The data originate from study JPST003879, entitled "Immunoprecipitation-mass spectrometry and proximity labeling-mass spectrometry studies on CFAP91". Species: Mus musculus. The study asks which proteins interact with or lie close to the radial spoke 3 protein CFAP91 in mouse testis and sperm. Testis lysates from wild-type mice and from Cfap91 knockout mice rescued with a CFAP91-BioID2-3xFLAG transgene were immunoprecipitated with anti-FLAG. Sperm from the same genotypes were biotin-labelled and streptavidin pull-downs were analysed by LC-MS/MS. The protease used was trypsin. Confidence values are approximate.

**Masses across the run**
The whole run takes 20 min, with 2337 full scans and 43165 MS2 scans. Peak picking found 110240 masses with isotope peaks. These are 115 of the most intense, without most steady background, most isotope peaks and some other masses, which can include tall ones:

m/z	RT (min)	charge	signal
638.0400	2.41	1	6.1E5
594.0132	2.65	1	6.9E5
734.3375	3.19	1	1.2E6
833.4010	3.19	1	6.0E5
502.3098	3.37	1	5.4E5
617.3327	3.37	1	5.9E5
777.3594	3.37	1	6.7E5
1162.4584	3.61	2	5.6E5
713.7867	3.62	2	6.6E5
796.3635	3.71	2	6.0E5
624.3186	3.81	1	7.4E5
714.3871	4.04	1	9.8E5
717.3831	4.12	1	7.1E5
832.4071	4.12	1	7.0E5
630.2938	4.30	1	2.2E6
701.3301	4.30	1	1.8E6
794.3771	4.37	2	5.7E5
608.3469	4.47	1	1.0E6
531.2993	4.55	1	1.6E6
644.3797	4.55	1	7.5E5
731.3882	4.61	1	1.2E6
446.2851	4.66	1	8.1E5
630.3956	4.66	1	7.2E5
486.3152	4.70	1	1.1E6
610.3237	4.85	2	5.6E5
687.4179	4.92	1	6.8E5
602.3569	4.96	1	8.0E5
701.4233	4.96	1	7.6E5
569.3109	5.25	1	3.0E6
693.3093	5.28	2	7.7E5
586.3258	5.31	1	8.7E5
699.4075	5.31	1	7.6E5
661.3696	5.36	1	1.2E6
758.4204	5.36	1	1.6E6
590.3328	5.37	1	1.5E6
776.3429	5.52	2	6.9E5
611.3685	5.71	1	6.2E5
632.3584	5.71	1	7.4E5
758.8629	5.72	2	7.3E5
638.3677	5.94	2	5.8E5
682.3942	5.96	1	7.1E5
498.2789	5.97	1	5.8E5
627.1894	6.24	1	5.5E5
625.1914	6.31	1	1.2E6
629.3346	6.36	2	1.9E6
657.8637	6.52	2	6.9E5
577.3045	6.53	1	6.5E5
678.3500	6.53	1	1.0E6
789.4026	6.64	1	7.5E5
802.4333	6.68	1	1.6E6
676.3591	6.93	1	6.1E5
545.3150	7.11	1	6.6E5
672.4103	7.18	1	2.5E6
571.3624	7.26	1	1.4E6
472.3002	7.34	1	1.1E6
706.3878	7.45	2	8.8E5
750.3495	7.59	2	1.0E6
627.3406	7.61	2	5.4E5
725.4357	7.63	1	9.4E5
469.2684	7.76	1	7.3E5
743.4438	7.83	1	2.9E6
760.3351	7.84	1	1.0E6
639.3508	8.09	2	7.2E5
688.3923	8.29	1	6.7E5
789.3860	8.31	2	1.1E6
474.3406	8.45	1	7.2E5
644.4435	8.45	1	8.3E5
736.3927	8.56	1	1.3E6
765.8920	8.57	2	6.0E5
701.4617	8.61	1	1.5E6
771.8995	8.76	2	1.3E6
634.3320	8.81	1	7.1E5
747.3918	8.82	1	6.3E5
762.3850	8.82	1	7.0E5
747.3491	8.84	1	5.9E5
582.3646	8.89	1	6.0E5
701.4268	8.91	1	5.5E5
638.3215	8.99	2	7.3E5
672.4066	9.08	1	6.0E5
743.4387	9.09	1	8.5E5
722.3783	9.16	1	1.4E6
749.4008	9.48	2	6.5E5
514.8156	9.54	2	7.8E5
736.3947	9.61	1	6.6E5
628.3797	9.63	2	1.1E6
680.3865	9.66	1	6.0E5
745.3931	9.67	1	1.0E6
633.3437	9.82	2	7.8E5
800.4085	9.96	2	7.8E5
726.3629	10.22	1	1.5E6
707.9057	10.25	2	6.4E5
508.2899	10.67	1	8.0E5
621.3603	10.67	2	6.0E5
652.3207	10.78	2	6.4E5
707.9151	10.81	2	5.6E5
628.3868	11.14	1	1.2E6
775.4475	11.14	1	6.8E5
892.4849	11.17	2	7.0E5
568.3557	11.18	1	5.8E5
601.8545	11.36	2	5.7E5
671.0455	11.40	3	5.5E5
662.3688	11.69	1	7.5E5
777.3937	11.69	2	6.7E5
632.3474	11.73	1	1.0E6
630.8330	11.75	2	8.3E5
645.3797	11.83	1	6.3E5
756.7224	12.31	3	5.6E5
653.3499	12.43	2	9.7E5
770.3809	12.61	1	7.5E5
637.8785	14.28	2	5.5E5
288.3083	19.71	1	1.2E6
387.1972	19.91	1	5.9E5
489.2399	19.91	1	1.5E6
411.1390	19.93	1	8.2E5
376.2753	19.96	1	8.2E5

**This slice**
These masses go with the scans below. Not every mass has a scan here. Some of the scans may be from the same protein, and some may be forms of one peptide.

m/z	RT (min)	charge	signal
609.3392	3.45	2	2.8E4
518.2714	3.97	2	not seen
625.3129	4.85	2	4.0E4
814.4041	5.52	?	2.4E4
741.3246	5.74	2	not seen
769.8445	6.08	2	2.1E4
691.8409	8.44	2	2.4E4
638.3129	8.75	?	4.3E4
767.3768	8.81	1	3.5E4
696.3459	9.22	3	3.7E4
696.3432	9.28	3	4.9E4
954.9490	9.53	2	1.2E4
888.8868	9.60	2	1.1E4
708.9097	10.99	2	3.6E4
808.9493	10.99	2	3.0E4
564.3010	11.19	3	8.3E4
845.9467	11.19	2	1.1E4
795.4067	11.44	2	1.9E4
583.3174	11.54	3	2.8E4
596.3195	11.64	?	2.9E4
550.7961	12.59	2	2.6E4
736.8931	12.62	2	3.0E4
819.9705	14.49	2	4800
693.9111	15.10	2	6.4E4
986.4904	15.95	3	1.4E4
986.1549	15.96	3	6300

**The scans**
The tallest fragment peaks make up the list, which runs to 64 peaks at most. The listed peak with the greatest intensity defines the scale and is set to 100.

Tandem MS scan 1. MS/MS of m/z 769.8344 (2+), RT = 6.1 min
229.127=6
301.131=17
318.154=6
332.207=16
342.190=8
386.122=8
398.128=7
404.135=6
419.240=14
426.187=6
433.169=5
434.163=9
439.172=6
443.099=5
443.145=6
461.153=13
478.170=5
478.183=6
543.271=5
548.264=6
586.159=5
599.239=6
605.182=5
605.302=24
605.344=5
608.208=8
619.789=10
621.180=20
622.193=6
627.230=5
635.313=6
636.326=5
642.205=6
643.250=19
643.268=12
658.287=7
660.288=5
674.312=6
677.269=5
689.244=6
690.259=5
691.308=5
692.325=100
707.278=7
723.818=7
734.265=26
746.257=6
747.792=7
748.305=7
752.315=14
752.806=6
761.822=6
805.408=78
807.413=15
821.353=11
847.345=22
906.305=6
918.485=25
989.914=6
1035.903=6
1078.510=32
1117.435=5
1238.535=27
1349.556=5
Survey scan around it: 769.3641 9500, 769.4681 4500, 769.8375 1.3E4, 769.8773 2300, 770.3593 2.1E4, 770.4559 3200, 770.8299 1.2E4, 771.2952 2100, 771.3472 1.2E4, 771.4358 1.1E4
Identified fragments: 461.153 = b3; 548.264 = y6; 619.789 = y12^2; 621.180 = b4; 674.312 = y8-18; 692.325 = y8; 734.265 = b5; 805.408 = y9; 847.345 = b6; 918.485 = y10; 1078.510 = y11; 1238.535 = y12; 1349.556 = y13-17
Call: (cam)-DQC(cam)C(cam)IISGESGAGK (35%) or something else (65%)
Source protein: Unconventional myosin-VIIa (Myo7a, P97479) (or a close relative), if the peptide is right

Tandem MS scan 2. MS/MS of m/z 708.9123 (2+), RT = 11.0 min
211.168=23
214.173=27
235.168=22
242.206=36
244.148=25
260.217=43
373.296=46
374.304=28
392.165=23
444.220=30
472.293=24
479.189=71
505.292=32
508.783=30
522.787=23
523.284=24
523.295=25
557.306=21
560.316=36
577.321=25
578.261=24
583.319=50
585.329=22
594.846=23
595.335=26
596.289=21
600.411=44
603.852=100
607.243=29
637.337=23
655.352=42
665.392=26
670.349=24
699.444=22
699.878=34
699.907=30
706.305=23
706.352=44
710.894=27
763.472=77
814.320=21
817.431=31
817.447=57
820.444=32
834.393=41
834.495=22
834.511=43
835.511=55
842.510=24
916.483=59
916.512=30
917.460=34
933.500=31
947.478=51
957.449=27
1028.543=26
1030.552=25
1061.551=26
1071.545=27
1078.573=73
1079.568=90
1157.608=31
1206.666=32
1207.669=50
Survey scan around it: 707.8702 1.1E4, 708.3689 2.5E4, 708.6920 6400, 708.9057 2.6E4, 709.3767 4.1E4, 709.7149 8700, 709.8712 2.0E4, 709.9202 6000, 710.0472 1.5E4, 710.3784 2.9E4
Identified fragments: 583.319 = b5; 594.846 = y10-18^2; 595.335 = y10-17^2; 600.411 = y5; 699.907 = precursor-18^2; 763.472 = y6; 834.511 = y7; 916.483 = b8; 1061.551 = y9-17; 1078.573 = y9; 1079.568 = y9 isotope; 1157.608 = b10; 1206.666 = y10
Call: PLKDEAYVQILK (99%)
Source protein: Unconventional myosin-VIIa (Myo7a, P97479)

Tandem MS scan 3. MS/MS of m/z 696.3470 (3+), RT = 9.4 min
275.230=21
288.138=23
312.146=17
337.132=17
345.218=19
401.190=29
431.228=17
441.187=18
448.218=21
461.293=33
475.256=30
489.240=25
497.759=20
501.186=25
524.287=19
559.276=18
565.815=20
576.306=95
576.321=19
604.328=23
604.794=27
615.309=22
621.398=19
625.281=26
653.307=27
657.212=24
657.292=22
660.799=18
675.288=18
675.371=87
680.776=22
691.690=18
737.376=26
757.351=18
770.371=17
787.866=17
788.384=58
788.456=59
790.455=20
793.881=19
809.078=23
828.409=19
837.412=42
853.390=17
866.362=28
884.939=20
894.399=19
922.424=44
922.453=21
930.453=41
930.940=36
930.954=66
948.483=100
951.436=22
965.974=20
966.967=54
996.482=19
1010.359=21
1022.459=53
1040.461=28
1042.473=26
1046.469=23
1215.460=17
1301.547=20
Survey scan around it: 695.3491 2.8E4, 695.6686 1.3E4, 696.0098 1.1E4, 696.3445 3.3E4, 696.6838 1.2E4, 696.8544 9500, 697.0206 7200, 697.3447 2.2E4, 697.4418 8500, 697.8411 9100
Identified fragments: 524.287 = y9^2; 559.276 = y5-17; 576.306 = y5; 675.371 = y6; 737.376 = b6; 788.456 = y7; 828.409 = y15-18^2; 837.412 = y15^2; 930.453 = y16^2; 930.954 = y16^2 isotope; 948.483 = y8; 965.974 = y17^2; 1022.459 = b9-18
Call: (cam)-VAWVSHDSTVC(cam)LVDADKK (85%) or something else (15%)
Source protein: Actin-related protein 2/3 complex subunit 1B (Arpc1b, Q9WV32)

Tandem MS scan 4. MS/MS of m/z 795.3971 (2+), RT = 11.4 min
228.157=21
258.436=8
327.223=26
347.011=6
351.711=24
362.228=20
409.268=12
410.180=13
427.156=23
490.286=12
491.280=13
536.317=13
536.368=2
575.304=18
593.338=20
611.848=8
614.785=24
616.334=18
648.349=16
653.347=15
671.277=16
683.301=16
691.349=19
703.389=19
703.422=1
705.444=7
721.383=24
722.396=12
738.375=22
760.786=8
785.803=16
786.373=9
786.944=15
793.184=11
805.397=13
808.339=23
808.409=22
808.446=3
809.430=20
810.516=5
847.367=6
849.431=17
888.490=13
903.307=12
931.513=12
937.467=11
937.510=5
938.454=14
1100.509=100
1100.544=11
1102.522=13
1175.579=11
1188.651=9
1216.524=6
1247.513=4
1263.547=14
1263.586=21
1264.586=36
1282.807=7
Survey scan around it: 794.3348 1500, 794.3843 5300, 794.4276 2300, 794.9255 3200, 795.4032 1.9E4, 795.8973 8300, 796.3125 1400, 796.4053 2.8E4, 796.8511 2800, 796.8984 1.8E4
Identified fragments: 536.317 = y4; 593.338 = y5; 703.389 = y6-18; 721.383 = y6; 808.409 = y7; 937.467 = y8; 1100.509 = y9; 1263.586 = y10
Call: AGVVYYESQGFLEK (99%)
Source protein: Unconventional myosin-VIIa (Myo7a, P97479)

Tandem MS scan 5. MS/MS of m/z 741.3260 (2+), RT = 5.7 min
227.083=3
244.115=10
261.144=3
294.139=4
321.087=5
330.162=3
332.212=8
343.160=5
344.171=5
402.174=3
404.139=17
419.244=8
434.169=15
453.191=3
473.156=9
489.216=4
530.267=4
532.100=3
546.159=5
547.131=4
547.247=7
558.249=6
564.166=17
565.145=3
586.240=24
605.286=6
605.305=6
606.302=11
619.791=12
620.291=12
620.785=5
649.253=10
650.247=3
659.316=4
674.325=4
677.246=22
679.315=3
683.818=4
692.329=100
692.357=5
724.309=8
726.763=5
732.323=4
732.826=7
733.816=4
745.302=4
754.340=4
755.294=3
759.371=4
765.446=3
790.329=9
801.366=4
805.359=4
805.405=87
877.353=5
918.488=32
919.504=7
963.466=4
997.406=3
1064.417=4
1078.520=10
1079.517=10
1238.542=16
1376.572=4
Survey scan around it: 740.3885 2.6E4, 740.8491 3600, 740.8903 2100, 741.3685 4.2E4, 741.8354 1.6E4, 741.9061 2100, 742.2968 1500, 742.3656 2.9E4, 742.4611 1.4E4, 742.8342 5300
Identified fragments: 294.139 = y7-18^2; 530.267 = y6-18; 547.131 = b4-17; 605.286 = y7; 619.791 = y12^2; 620.291 = y12^2 isotope; 677.246 = b5; 683.818 = y13^2; 692.329 = y8; 732.323 = precursor-18^2; 790.329 = b6; 805.405 = y9; 877.353 = b7; 918.488 = y10; 1078.520 = y11; 1079.517 = y11 isotope; 1238.542 = y12
Call: DQC(cam)C(cam)IISGESGAGK (99%)
Source protein: Unconventional myosin-VIIa (Myo7a, P97479) (or a close relative)

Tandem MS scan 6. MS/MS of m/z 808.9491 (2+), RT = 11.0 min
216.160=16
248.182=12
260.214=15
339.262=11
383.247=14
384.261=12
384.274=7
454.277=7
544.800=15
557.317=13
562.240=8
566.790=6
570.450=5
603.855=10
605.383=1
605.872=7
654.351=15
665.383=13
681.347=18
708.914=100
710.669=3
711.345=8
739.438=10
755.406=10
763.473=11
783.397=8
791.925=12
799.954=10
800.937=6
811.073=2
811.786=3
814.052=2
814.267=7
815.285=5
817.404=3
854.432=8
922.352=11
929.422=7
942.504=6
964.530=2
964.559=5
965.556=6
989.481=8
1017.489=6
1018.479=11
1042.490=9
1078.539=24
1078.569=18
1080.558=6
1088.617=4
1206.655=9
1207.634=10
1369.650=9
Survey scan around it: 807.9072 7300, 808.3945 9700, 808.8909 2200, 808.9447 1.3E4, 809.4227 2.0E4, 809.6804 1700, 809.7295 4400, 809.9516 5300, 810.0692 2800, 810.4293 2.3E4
Compared with scan 2, the neutral mass is about 200.07 Da heavier. The two peak together, so the shorter may have broken off the longer in the ion source. Recurring here: scan 2's y6, y9 and y10. Moved by the same mass: that scan's b5 to 783.397 (b7 here).
Identified fragments: 654.351 = b6; 708.914 = y12^2; 763.473 = y6; 783.397 = b7; 799.954 = precursor-18^2; 854.432 = b8; 1017.489 = b9; 1078.569 = y9; 1206.655 = y10
Call: AEPLKDEAYVQILK (99%)
Source protein: Unconventional myosin-VIIa (Myo7a, P97479)

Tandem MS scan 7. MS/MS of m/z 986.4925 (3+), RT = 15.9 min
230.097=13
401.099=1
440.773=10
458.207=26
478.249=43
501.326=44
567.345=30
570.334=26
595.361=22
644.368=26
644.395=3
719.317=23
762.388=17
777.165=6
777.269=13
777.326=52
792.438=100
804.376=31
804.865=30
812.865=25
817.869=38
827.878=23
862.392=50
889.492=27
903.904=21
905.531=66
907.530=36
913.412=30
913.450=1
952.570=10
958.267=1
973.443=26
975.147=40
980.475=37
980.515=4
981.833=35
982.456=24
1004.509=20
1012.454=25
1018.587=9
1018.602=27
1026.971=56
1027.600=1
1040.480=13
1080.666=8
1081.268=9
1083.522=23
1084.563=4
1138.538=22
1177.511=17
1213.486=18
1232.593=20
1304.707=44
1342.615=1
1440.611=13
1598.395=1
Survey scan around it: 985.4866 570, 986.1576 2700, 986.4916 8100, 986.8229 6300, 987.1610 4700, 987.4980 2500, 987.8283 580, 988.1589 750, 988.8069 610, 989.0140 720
Identified fragments: 644.368 = y11-17^2; 792.438 = y6; 905.531 = y7; 913.412 = b16^2; 980.475 = precursor-18^3; 1012.454 = b8; 1018.602 = y8; 1026.971 = b18^2; 1083.522 = b19^2; 1232.593 = y21-17^2; 1304.707 = y11; 1342.615 = b23^2; 1440.611 = b12
Call: EVFTPWHN(deam)PSEDNVATNLIYQQVVR (40%) or something else (60%)
Source protein: Unconventional myosin-VIIa (Myo7a, P97479), if the peptide is right

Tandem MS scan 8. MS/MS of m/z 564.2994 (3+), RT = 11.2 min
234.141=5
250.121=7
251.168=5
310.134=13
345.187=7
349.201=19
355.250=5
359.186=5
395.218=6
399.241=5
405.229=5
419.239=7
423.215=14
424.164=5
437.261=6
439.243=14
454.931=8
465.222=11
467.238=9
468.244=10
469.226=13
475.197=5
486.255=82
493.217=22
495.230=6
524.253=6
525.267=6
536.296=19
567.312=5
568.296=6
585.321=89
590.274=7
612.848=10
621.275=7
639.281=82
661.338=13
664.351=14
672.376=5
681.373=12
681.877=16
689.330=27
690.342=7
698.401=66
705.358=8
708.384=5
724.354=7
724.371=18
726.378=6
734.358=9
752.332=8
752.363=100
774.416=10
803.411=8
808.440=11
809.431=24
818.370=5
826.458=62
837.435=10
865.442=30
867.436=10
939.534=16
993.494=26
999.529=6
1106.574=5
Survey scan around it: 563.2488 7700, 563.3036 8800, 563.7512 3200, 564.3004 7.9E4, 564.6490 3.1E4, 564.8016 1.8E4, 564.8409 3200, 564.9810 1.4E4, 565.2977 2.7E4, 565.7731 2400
Identified fragments: 469.226 = y4-17; 486.255 = y4; 524.253 = b5; 567.312 = y5-18; 568.296 = y5-17; 585.321 = y5; 612.848 = y11^2; 621.275 = b6-18; 639.281 = b6; 672.376 = y12-18^2; 681.373 = y12^2; 681.877 = y12^2 isotope; 698.401 = y6; 724.371 = a7; 734.358 = b7-18; 752.363 = b7; 808.440 = y7-18; 809.431 = y7-17; 826.458 = y7; 865.442 = b8; 939.534 = y8; 993.494 = b9; 1106.574 = b10
Call: DTLHGDIIQLVHSSR (99%)
Source protein: Unconventional myosin-VIIa (Myo7a, P97479)

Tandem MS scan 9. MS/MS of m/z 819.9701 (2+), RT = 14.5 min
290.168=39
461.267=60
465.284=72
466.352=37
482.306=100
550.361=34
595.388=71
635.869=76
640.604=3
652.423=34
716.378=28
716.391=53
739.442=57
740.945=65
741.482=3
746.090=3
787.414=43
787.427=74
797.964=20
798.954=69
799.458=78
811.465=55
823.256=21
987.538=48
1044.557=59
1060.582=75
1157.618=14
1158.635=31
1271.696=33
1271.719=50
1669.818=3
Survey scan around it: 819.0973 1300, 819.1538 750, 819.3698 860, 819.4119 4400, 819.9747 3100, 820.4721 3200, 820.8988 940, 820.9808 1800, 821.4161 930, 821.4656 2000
Identified fragments: 482.306 = b4; 595.388 = b5; 635.869 = y11^2; 716.378 = y5; 739.442 = b7; 740.945 = y13^2; 787.427 = y6; 811.465 = precursor-17^2; 987.538 = y8; 1044.557 = y9
Call: (cam)-TPILLGSLAHQIYR (85%) or something else (15%)
Source protein: 3-hydroxyisobutyrate dehydrogenase, mitochondrial (Hibadh, Q99L13)

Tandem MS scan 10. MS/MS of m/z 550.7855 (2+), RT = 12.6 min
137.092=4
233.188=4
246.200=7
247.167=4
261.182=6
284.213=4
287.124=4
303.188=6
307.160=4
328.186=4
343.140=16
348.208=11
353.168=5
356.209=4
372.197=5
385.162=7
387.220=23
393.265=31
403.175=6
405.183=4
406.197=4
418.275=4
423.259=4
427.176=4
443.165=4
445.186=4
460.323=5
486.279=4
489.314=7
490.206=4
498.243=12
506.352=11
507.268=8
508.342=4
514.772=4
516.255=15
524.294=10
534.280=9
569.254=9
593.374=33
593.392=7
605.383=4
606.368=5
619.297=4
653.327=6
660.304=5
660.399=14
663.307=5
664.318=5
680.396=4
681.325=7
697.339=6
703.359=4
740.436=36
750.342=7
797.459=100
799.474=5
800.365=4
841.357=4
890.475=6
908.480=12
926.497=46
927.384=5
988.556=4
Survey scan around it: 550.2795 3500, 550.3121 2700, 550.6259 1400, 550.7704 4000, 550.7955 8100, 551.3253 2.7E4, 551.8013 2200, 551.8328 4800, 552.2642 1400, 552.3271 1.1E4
Identified fragments: 489.314 = y4-17; 507.268 = y9^2; 593.374 = y5; 740.436 = y6; 797.459 = y7; 908.480 = y8-18; 926.497 = y8
Call: SSEGFSLFVK (55%) or something else (45%)
Source protein: Unconventional myosin-VIIa (Myo7a, P97479), if the peptide is right

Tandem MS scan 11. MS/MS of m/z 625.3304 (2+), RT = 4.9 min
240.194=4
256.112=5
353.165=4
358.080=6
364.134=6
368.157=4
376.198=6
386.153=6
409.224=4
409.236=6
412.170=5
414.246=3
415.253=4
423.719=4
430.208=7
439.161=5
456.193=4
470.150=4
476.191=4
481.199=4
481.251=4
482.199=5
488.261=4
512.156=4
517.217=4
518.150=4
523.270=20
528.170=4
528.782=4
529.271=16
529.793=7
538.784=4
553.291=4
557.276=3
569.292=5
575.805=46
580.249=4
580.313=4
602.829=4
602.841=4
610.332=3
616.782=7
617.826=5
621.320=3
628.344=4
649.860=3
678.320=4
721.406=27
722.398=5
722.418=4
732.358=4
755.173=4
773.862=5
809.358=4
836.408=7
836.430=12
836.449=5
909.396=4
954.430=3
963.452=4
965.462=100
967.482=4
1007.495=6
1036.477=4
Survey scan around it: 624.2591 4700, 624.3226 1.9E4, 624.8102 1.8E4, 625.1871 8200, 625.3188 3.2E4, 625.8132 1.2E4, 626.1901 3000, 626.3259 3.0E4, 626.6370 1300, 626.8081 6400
Identified fragments: 409.224 = y3; 414.246 = b3; 523.270 = y4; 529.271 = b4; 575.805 = y9^2; 610.332 = b5-18; 628.344 = b5; 721.406 = y6; 836.430 = y7
Call: VKE(cam)DVVNYAR (45%) or VK(cam)EDVVNYAR (30%) or (cam)-VKEDVVNYAR (10%)
Same sequence; the site is what is uncertain.
Source protein: Unconventional myosin-VIIa (Myo7a, P97479)

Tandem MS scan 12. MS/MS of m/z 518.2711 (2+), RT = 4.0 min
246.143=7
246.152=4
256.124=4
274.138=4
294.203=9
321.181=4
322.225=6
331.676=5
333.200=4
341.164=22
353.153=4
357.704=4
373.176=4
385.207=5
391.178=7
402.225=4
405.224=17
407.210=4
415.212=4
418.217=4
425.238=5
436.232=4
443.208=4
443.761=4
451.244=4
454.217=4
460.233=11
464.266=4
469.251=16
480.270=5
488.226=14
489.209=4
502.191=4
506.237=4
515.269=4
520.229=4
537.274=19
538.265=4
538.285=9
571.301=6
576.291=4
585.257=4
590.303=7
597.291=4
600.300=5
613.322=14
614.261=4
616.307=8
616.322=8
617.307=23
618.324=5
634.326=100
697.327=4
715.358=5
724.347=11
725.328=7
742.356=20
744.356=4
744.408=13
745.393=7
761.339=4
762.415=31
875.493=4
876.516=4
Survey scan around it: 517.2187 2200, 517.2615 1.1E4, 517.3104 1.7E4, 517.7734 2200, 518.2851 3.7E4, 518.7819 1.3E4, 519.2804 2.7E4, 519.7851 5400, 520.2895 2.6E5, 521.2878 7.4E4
Identified fragments: 402.225 = b3; 405.224 = y3-18; 537.274 = y4; 613.322 = b5; 616.307 = y5-18; 617.307 = y5-17; 634.326 = y5; 724.347 = b6-18; 725.328 = b6-17; 742.356 = b6; 744.408 = y6-18; 745.393 = y6-17; 762.415 = y6; 875.493 = y7
Call: C(cam)IKPNEFK (99%)
Source protein: Unconventional myosin-VIIa (Myo7a, P97479)

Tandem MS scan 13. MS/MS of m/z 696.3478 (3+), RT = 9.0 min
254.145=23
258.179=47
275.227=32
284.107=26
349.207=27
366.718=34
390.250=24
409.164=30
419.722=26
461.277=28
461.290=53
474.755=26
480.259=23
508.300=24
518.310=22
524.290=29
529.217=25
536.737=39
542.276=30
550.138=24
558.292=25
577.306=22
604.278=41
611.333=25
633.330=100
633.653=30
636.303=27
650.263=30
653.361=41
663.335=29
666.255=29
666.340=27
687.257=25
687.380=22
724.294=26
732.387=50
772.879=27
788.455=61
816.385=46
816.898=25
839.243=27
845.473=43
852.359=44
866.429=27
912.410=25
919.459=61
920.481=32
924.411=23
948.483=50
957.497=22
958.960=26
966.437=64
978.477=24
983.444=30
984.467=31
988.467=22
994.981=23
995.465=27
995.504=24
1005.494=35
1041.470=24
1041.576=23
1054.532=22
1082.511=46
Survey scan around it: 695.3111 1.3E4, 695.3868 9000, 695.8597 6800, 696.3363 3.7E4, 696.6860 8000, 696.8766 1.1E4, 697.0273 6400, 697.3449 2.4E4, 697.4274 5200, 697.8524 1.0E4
Identified fragments: 258.179 = y2-17; 461.277 = y4; 633.330 = y5; 732.387 = y6; 772.879 = y13^2; 816.385 = y14^2; 845.473 = y7; 958.960 = y16^2; 983.444 = b9; 988.467 = y8-17; 1005.494 = y8; 1054.532 = a10; 1082.511 = b10
Call: VAWVSHDSTVC(cam)LVD(cam)ADKK (60%) or VAWVSHDSTVC(cam)LVDAD(cam)KK (10%) or something else (30%)
Same sequence; the site is what is uncertain.
Source protein: Actin-related protein 2/3 complex subunit 1B (Arpc1b, Q9WV32), if the peptide is right

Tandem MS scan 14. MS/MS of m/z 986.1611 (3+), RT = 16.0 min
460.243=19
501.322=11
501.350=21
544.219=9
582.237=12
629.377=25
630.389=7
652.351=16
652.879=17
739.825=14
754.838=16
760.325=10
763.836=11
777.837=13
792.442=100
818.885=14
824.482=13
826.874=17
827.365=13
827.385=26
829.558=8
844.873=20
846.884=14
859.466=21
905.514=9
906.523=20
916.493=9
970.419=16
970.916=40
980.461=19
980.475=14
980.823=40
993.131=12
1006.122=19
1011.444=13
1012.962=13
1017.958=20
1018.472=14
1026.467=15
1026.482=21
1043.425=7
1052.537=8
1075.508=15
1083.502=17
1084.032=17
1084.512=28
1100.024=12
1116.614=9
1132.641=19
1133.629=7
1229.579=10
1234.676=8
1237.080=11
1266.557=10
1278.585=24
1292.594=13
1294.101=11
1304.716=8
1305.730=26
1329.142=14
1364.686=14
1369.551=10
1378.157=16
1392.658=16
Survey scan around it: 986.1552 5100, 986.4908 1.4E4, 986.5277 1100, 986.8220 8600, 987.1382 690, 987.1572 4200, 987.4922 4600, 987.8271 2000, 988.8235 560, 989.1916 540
Identified fragments: 501.322 = y4; 629.377 = y5; 652.879 = y11^2; 792.442 = y6; 826.874 = b14^2; 905.514 = y7; 980.475 = precursor-17^3; 1017.958 = b18-17^2; 1026.482 = b18^2; 1132.641 = y9; 1292.594 = b22^2; 1304.716 = y11; 1364.686 = y23^2
Call: EVFTPWHNPSEDNVATNLIYQQVVR (90%)
Source protein: Unconventional myosin-VIIa (Myo7a, P97479)

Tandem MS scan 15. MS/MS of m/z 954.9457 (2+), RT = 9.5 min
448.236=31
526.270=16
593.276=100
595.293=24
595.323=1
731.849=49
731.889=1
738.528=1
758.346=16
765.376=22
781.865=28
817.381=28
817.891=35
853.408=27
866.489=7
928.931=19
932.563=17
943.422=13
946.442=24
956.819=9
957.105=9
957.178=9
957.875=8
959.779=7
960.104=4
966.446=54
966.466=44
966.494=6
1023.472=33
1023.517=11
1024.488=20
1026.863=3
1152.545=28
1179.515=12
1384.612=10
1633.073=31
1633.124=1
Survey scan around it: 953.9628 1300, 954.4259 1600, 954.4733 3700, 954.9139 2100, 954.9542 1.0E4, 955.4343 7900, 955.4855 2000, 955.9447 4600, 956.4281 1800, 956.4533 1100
Identified fragments: 526.270 = y4; 593.276 = b5-18; 758.346 = b6; 781.865 = y13^2; 817.381 = b14^2; 943.422 = b8; 946.442 = precursor-17^2; 966.466 = y8; 1023.472 = y9
Call: (cam)-FAATYFQGTTTHSYTR (40%) or something else (60%)
Source protein: Unconventional myosin-VIIa (Myo7a, P97479), if the peptide is right

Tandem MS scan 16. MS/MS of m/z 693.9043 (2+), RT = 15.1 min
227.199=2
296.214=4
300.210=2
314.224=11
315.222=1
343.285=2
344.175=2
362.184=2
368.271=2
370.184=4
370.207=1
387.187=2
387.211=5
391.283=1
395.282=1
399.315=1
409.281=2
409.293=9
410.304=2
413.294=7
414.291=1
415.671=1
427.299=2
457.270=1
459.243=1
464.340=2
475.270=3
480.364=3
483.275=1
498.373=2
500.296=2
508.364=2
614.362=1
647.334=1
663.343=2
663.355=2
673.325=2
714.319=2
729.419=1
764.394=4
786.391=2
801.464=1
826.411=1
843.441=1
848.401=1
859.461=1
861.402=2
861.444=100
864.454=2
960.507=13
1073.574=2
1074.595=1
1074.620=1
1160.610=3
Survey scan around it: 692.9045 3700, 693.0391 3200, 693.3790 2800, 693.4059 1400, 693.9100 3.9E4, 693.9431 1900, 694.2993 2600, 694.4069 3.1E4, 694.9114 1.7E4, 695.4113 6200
Identified fragments: 409.281 = b4-18; 427.299 = b4; 663.343 = y5; 764.394 = y6; 843.441 = y7-18; 861.444 = y7; 960.507 = y8; 1160.610 = y10
Call: LLSLVPTYIPDR (90%)
Source protein: Unconventional myosin-VIIa (Myo7a, P97479)

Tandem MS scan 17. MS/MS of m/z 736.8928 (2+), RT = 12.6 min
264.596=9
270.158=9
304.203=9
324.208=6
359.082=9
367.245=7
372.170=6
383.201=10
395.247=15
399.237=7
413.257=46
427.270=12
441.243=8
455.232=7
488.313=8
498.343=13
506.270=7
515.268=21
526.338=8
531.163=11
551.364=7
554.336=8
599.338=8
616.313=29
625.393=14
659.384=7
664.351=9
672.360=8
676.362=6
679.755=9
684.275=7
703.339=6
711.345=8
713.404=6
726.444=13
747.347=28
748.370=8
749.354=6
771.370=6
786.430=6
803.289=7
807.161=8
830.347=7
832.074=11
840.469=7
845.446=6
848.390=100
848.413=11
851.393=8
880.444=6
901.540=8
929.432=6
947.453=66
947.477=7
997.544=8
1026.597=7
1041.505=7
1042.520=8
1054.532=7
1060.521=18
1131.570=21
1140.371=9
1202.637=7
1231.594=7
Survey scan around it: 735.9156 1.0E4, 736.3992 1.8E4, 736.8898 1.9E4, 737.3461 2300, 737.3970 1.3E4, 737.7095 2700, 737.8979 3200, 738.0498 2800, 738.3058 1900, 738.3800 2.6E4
Identified fragments: 616.313 = y5; 625.393 = b6; 672.360 = y12^2; 726.444 = b7; 747.347 = y6; 848.390 = y7; 947.453 = y8; 1042.520 = y9-18; 1131.570 = y10
Call: EIVALVTMTPDQR (99%)
Source protein: Unconventional myosin-VIIa (Myo7a, P97479)

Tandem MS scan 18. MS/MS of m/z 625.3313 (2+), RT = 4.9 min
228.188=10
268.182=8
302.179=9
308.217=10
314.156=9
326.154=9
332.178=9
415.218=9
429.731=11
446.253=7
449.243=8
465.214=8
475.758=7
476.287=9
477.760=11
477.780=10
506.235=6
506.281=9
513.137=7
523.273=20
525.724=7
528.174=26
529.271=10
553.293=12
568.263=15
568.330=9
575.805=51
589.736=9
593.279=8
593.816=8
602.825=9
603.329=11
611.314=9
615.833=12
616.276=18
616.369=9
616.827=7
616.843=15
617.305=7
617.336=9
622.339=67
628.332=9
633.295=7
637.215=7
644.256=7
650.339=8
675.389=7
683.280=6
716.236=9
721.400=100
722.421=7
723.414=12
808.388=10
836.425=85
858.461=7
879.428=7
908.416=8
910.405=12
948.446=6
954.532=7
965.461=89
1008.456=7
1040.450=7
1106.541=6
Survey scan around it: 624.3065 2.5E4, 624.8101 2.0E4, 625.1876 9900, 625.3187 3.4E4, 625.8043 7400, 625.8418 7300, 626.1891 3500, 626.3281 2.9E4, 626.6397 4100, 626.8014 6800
Identified fragments: 506.235 = y4-17; 529.271 = b4; 611.314 = b5-17; 616.827 = precursor-17^2; 622.339 = y5; 628.332 = b5; 721.400 = y6; 836.425 = y7; 948.446 = y8-17; 965.461 = y8
Call: (cam)-VKEDVVNYAR (25%) or VK(cam)EDVVNYAR (15%) or something else (60%)
Same sequence; the site is what is uncertain.
Source protein: Unconventional myosin-VIIa (Myo7a, P97479), if the peptide is right

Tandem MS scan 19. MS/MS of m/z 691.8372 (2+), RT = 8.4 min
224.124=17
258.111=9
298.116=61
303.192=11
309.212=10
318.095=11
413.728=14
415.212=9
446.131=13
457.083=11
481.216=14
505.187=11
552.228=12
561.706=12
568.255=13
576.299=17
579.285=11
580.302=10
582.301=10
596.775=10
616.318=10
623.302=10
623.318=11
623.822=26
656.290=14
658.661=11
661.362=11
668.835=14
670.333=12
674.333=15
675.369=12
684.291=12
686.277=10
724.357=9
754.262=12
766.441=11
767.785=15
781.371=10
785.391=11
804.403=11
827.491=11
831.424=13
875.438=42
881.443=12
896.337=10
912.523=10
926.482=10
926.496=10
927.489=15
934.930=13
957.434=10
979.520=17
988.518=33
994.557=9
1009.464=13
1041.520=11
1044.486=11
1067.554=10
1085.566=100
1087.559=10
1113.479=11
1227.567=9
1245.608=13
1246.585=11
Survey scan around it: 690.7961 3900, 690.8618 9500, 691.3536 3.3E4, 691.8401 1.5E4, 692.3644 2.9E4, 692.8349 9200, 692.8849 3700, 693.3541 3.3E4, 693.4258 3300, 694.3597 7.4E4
Identified fragments: 576.299 = y4; 623.302 = y10^2; 674.333 = b6-18; 804.403 = y6; 875.438 = y7; 988.518 = y8; 1067.554 = y9-18; 1085.566 = y9; 1245.608 = y10
Call: HC(cam)PLAIDC(cam)LQR (99%)
Source protein: Unconventional myosin-VIIa (Myo7a, P97479)

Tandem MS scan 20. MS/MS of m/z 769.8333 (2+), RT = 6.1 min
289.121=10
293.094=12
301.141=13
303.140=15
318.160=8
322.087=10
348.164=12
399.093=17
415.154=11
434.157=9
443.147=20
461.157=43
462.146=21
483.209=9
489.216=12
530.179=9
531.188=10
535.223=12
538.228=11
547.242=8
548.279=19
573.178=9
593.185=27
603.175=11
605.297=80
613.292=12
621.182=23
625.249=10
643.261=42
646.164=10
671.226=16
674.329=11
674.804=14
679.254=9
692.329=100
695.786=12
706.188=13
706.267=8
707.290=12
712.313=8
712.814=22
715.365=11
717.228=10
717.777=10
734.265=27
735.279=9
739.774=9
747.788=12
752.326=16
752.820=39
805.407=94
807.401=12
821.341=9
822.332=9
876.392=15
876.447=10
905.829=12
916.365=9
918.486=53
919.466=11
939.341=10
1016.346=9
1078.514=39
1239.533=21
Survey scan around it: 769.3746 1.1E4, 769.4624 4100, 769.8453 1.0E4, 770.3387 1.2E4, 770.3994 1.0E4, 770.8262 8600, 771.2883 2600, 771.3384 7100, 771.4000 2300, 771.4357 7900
Identified fragments: 434.157 = C(cam)C(cam)I internal; 461.157 = b3; 547.242 = C(cam)C(cam)II internal; 548.279 = y6; 593.185 = a4; 603.175 = b4-18; 605.297 = y7; 621.182 = b4; 674.804 = y13-18^2; 692.329 = y8; 706.267 = a5; 717.228 = b5-17; 734.265 = b5; 805.407 = y9; 916.365 = b7-18; 918.486 = y10; 1078.514 = y11
Call: (cam)-DQC(cam)C(cam)IISGESGAGK (30%) or D(cam)QC(cam)C(cam)IISGESGAGK (5%) or something else (65%)
Same sequence; the site is what is uncertain.
Source protein: Unconventional myosin-VIIa (Myo7a, P97479) (or a close relative), if the peptide is right

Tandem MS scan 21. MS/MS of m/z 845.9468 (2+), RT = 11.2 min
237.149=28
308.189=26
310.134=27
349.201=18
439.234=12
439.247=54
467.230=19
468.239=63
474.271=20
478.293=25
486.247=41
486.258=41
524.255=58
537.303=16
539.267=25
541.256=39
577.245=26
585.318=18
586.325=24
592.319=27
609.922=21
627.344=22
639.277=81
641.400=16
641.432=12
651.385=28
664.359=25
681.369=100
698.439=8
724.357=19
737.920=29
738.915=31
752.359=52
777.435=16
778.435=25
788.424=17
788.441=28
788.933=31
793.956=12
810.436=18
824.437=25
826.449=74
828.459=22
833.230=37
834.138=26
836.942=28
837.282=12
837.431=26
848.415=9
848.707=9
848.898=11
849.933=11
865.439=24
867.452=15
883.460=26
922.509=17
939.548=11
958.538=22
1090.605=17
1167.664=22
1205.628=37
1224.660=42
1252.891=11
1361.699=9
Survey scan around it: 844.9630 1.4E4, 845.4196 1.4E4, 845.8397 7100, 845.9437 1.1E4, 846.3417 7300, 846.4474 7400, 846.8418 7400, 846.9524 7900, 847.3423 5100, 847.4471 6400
The same neutral mass as scan 8, at another charge and at about the same time. The peaks in common include scan 8's b6, b7, b8, y4, y5, y7, y8 and y12^2.
Identified fragments: 439.234 = a4; 467.230 = b4; 468.239 = y4-18; 486.247 = y4; 524.255 = b5; 585.318 = y5; 639.277 = b6; 681.369 = y12^2; 737.920 = y13^2; 752.359 = b7; 788.441 = y14^2; 826.449 = y7; 836.942 = precursor-18^2; 837.431 = precursor-17^2; 865.439 = b8; 922.509 = y8-17; 939.548 = y8; 1167.664 = y10; 1224.660 = y11
Call: DTLHGDIIQLVHSSR (99%)
Source protein: Unconventional myosin-VIIa (Myo7a, P97479)

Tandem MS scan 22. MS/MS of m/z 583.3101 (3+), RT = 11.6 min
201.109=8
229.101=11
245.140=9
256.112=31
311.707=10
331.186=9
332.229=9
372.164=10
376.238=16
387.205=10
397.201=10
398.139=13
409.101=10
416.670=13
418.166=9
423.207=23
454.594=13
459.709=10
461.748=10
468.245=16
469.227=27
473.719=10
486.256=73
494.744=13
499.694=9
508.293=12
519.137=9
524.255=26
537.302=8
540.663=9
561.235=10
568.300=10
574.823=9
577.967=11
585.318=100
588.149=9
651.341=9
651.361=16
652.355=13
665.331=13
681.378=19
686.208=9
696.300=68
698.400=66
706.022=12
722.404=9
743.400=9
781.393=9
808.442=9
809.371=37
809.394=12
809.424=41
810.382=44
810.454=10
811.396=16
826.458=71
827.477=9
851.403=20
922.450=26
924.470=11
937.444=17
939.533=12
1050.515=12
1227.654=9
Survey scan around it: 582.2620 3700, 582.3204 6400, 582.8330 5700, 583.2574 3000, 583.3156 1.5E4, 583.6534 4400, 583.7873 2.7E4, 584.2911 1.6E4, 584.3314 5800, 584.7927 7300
Identified fragments: 469.227 = y4-17; 524.255 = b4; 585.318 = y5; 681.378 = y12^2; 696.300 = b6; 698.400 = y6; 781.393 = a7; 808.442 = y7-18; 809.371 = b7; 809.424 = y7-17; 826.458 = y7; 922.450 = b8; 939.533 = y8; 1050.515 = b9
Call: (cam)-DTLHGDIIQLVHSSR (45%) or D(cam)TLHGDIIQLVHSSR (15%) or something else (40%)
Same sequence; the site is what is uncertain.
Source protein: Unconventional myosin-VIIa (Myo7a, P97479), if the peptide is right

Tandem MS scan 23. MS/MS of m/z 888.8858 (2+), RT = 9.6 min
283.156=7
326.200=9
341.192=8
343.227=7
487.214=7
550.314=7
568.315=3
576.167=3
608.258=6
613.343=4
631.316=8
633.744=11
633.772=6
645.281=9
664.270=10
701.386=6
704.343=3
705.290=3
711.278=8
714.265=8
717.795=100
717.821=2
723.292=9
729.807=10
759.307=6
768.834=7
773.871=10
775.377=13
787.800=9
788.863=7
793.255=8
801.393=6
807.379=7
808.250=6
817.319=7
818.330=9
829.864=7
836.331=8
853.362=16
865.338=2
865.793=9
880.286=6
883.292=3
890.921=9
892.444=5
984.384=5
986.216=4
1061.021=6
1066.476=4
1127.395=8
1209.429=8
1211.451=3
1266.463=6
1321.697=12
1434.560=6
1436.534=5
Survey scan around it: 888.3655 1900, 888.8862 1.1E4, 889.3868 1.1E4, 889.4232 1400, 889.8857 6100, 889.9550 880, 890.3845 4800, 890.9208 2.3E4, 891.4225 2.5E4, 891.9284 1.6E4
Identified fragments: 568.315 = b7; 608.258 = y4; 633.744 = y10^2; 717.795 = y12^2; 759.307 = y13-18^2; 807.379 = b9-18; 853.362 = y15^2; 865.338 = y6; 1266.463 = y10; 1434.560 = y12
Call: AGLTPAGPC(cam)SPC(cam)WSC(cam)R (90%)
Source protein: Unconventional myosin-VIIa (Myo7a, P97479)

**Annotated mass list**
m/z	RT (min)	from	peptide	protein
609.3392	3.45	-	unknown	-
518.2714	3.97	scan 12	C(cam)IKPNEFK	Myo7a
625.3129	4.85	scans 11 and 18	VKE(cam)DVVNYAR (site uncertain)	Myo7a
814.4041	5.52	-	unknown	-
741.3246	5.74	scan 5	DQC(cam)C(cam)IISGESGAGK	Myo7a (or a close relative)
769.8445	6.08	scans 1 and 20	(cam)-DQC(cam)C(cam)IISGESGAGK (only a guess)	Myo7a (or a close relative), if the peptide is right
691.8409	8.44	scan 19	HC(cam)PLAIDC(cam)LQR	Myo7a
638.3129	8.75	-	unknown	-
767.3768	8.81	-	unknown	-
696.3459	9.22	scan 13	VAWVSHDSTVC(cam)LVD(cam)ADKK (uncertain)	Arpc1b, if the peptide is right
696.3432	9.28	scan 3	(cam)-VAWVSHDSTVC(cam)LVDADKK	Arpc1b
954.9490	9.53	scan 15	(cam)-FAATYFQGTTTHSYTR (only a guess)	Myo7a, if the peptide is right
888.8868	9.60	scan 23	AGLTPAGPC(cam)SPC(cam)WSC(cam)R	Myo7a
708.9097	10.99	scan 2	PLKDEAYVQILK	Myo7a
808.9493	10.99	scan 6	AEPLKDEAYVQILK	Myo7a
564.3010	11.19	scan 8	DTLHGDIIQLVHSSR	Myo7a
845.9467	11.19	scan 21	DTLHGDIIQLVHSSR	Myo7a
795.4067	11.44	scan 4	AGVVYYESQGFLEK	Myo7a
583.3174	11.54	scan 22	(cam)-DTLHGDIIQLVHSSR (only a guess)	Myo7a, if the peptide is right
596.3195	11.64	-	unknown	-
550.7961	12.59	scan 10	SSEGFSLFVK (uncertain)	Myo7a, if the peptide is right
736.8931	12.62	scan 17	EIVALVTMTPDQR	Myo7a
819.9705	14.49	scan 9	(cam)-TPILLGSLAHQIYR	Hibadh
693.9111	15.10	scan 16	LLSLVPTYIPDR	Myo7a
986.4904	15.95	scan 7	EVFTPWHN(deam)PSEDNVATNLIYQQVVR (only a guess)	Myo7a, if the peptide is right
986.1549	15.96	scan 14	EVFTPWHNPSEDNVATNLIYQQVVR	Myo7a

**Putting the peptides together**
- Scans 2, 4, 5, 6, 8, 11, 12, 14, 16, 17, 19, 21 and 23: 12 peptides of Unconventional myosin-VIIa (Myo7a, P97479). These scans cover residues 151-164, 555-568, 571-585, 635-642, 1349-1373, 1409-1420, 1454-1463, 1546-1561, 1679-1691, 1806-1819 and 1863-1873 of its 2215 residues. 1 of the peptides could also come from a close relative. Scans 1, 7, 10, 15, 18, 20 and 22 may belong here too.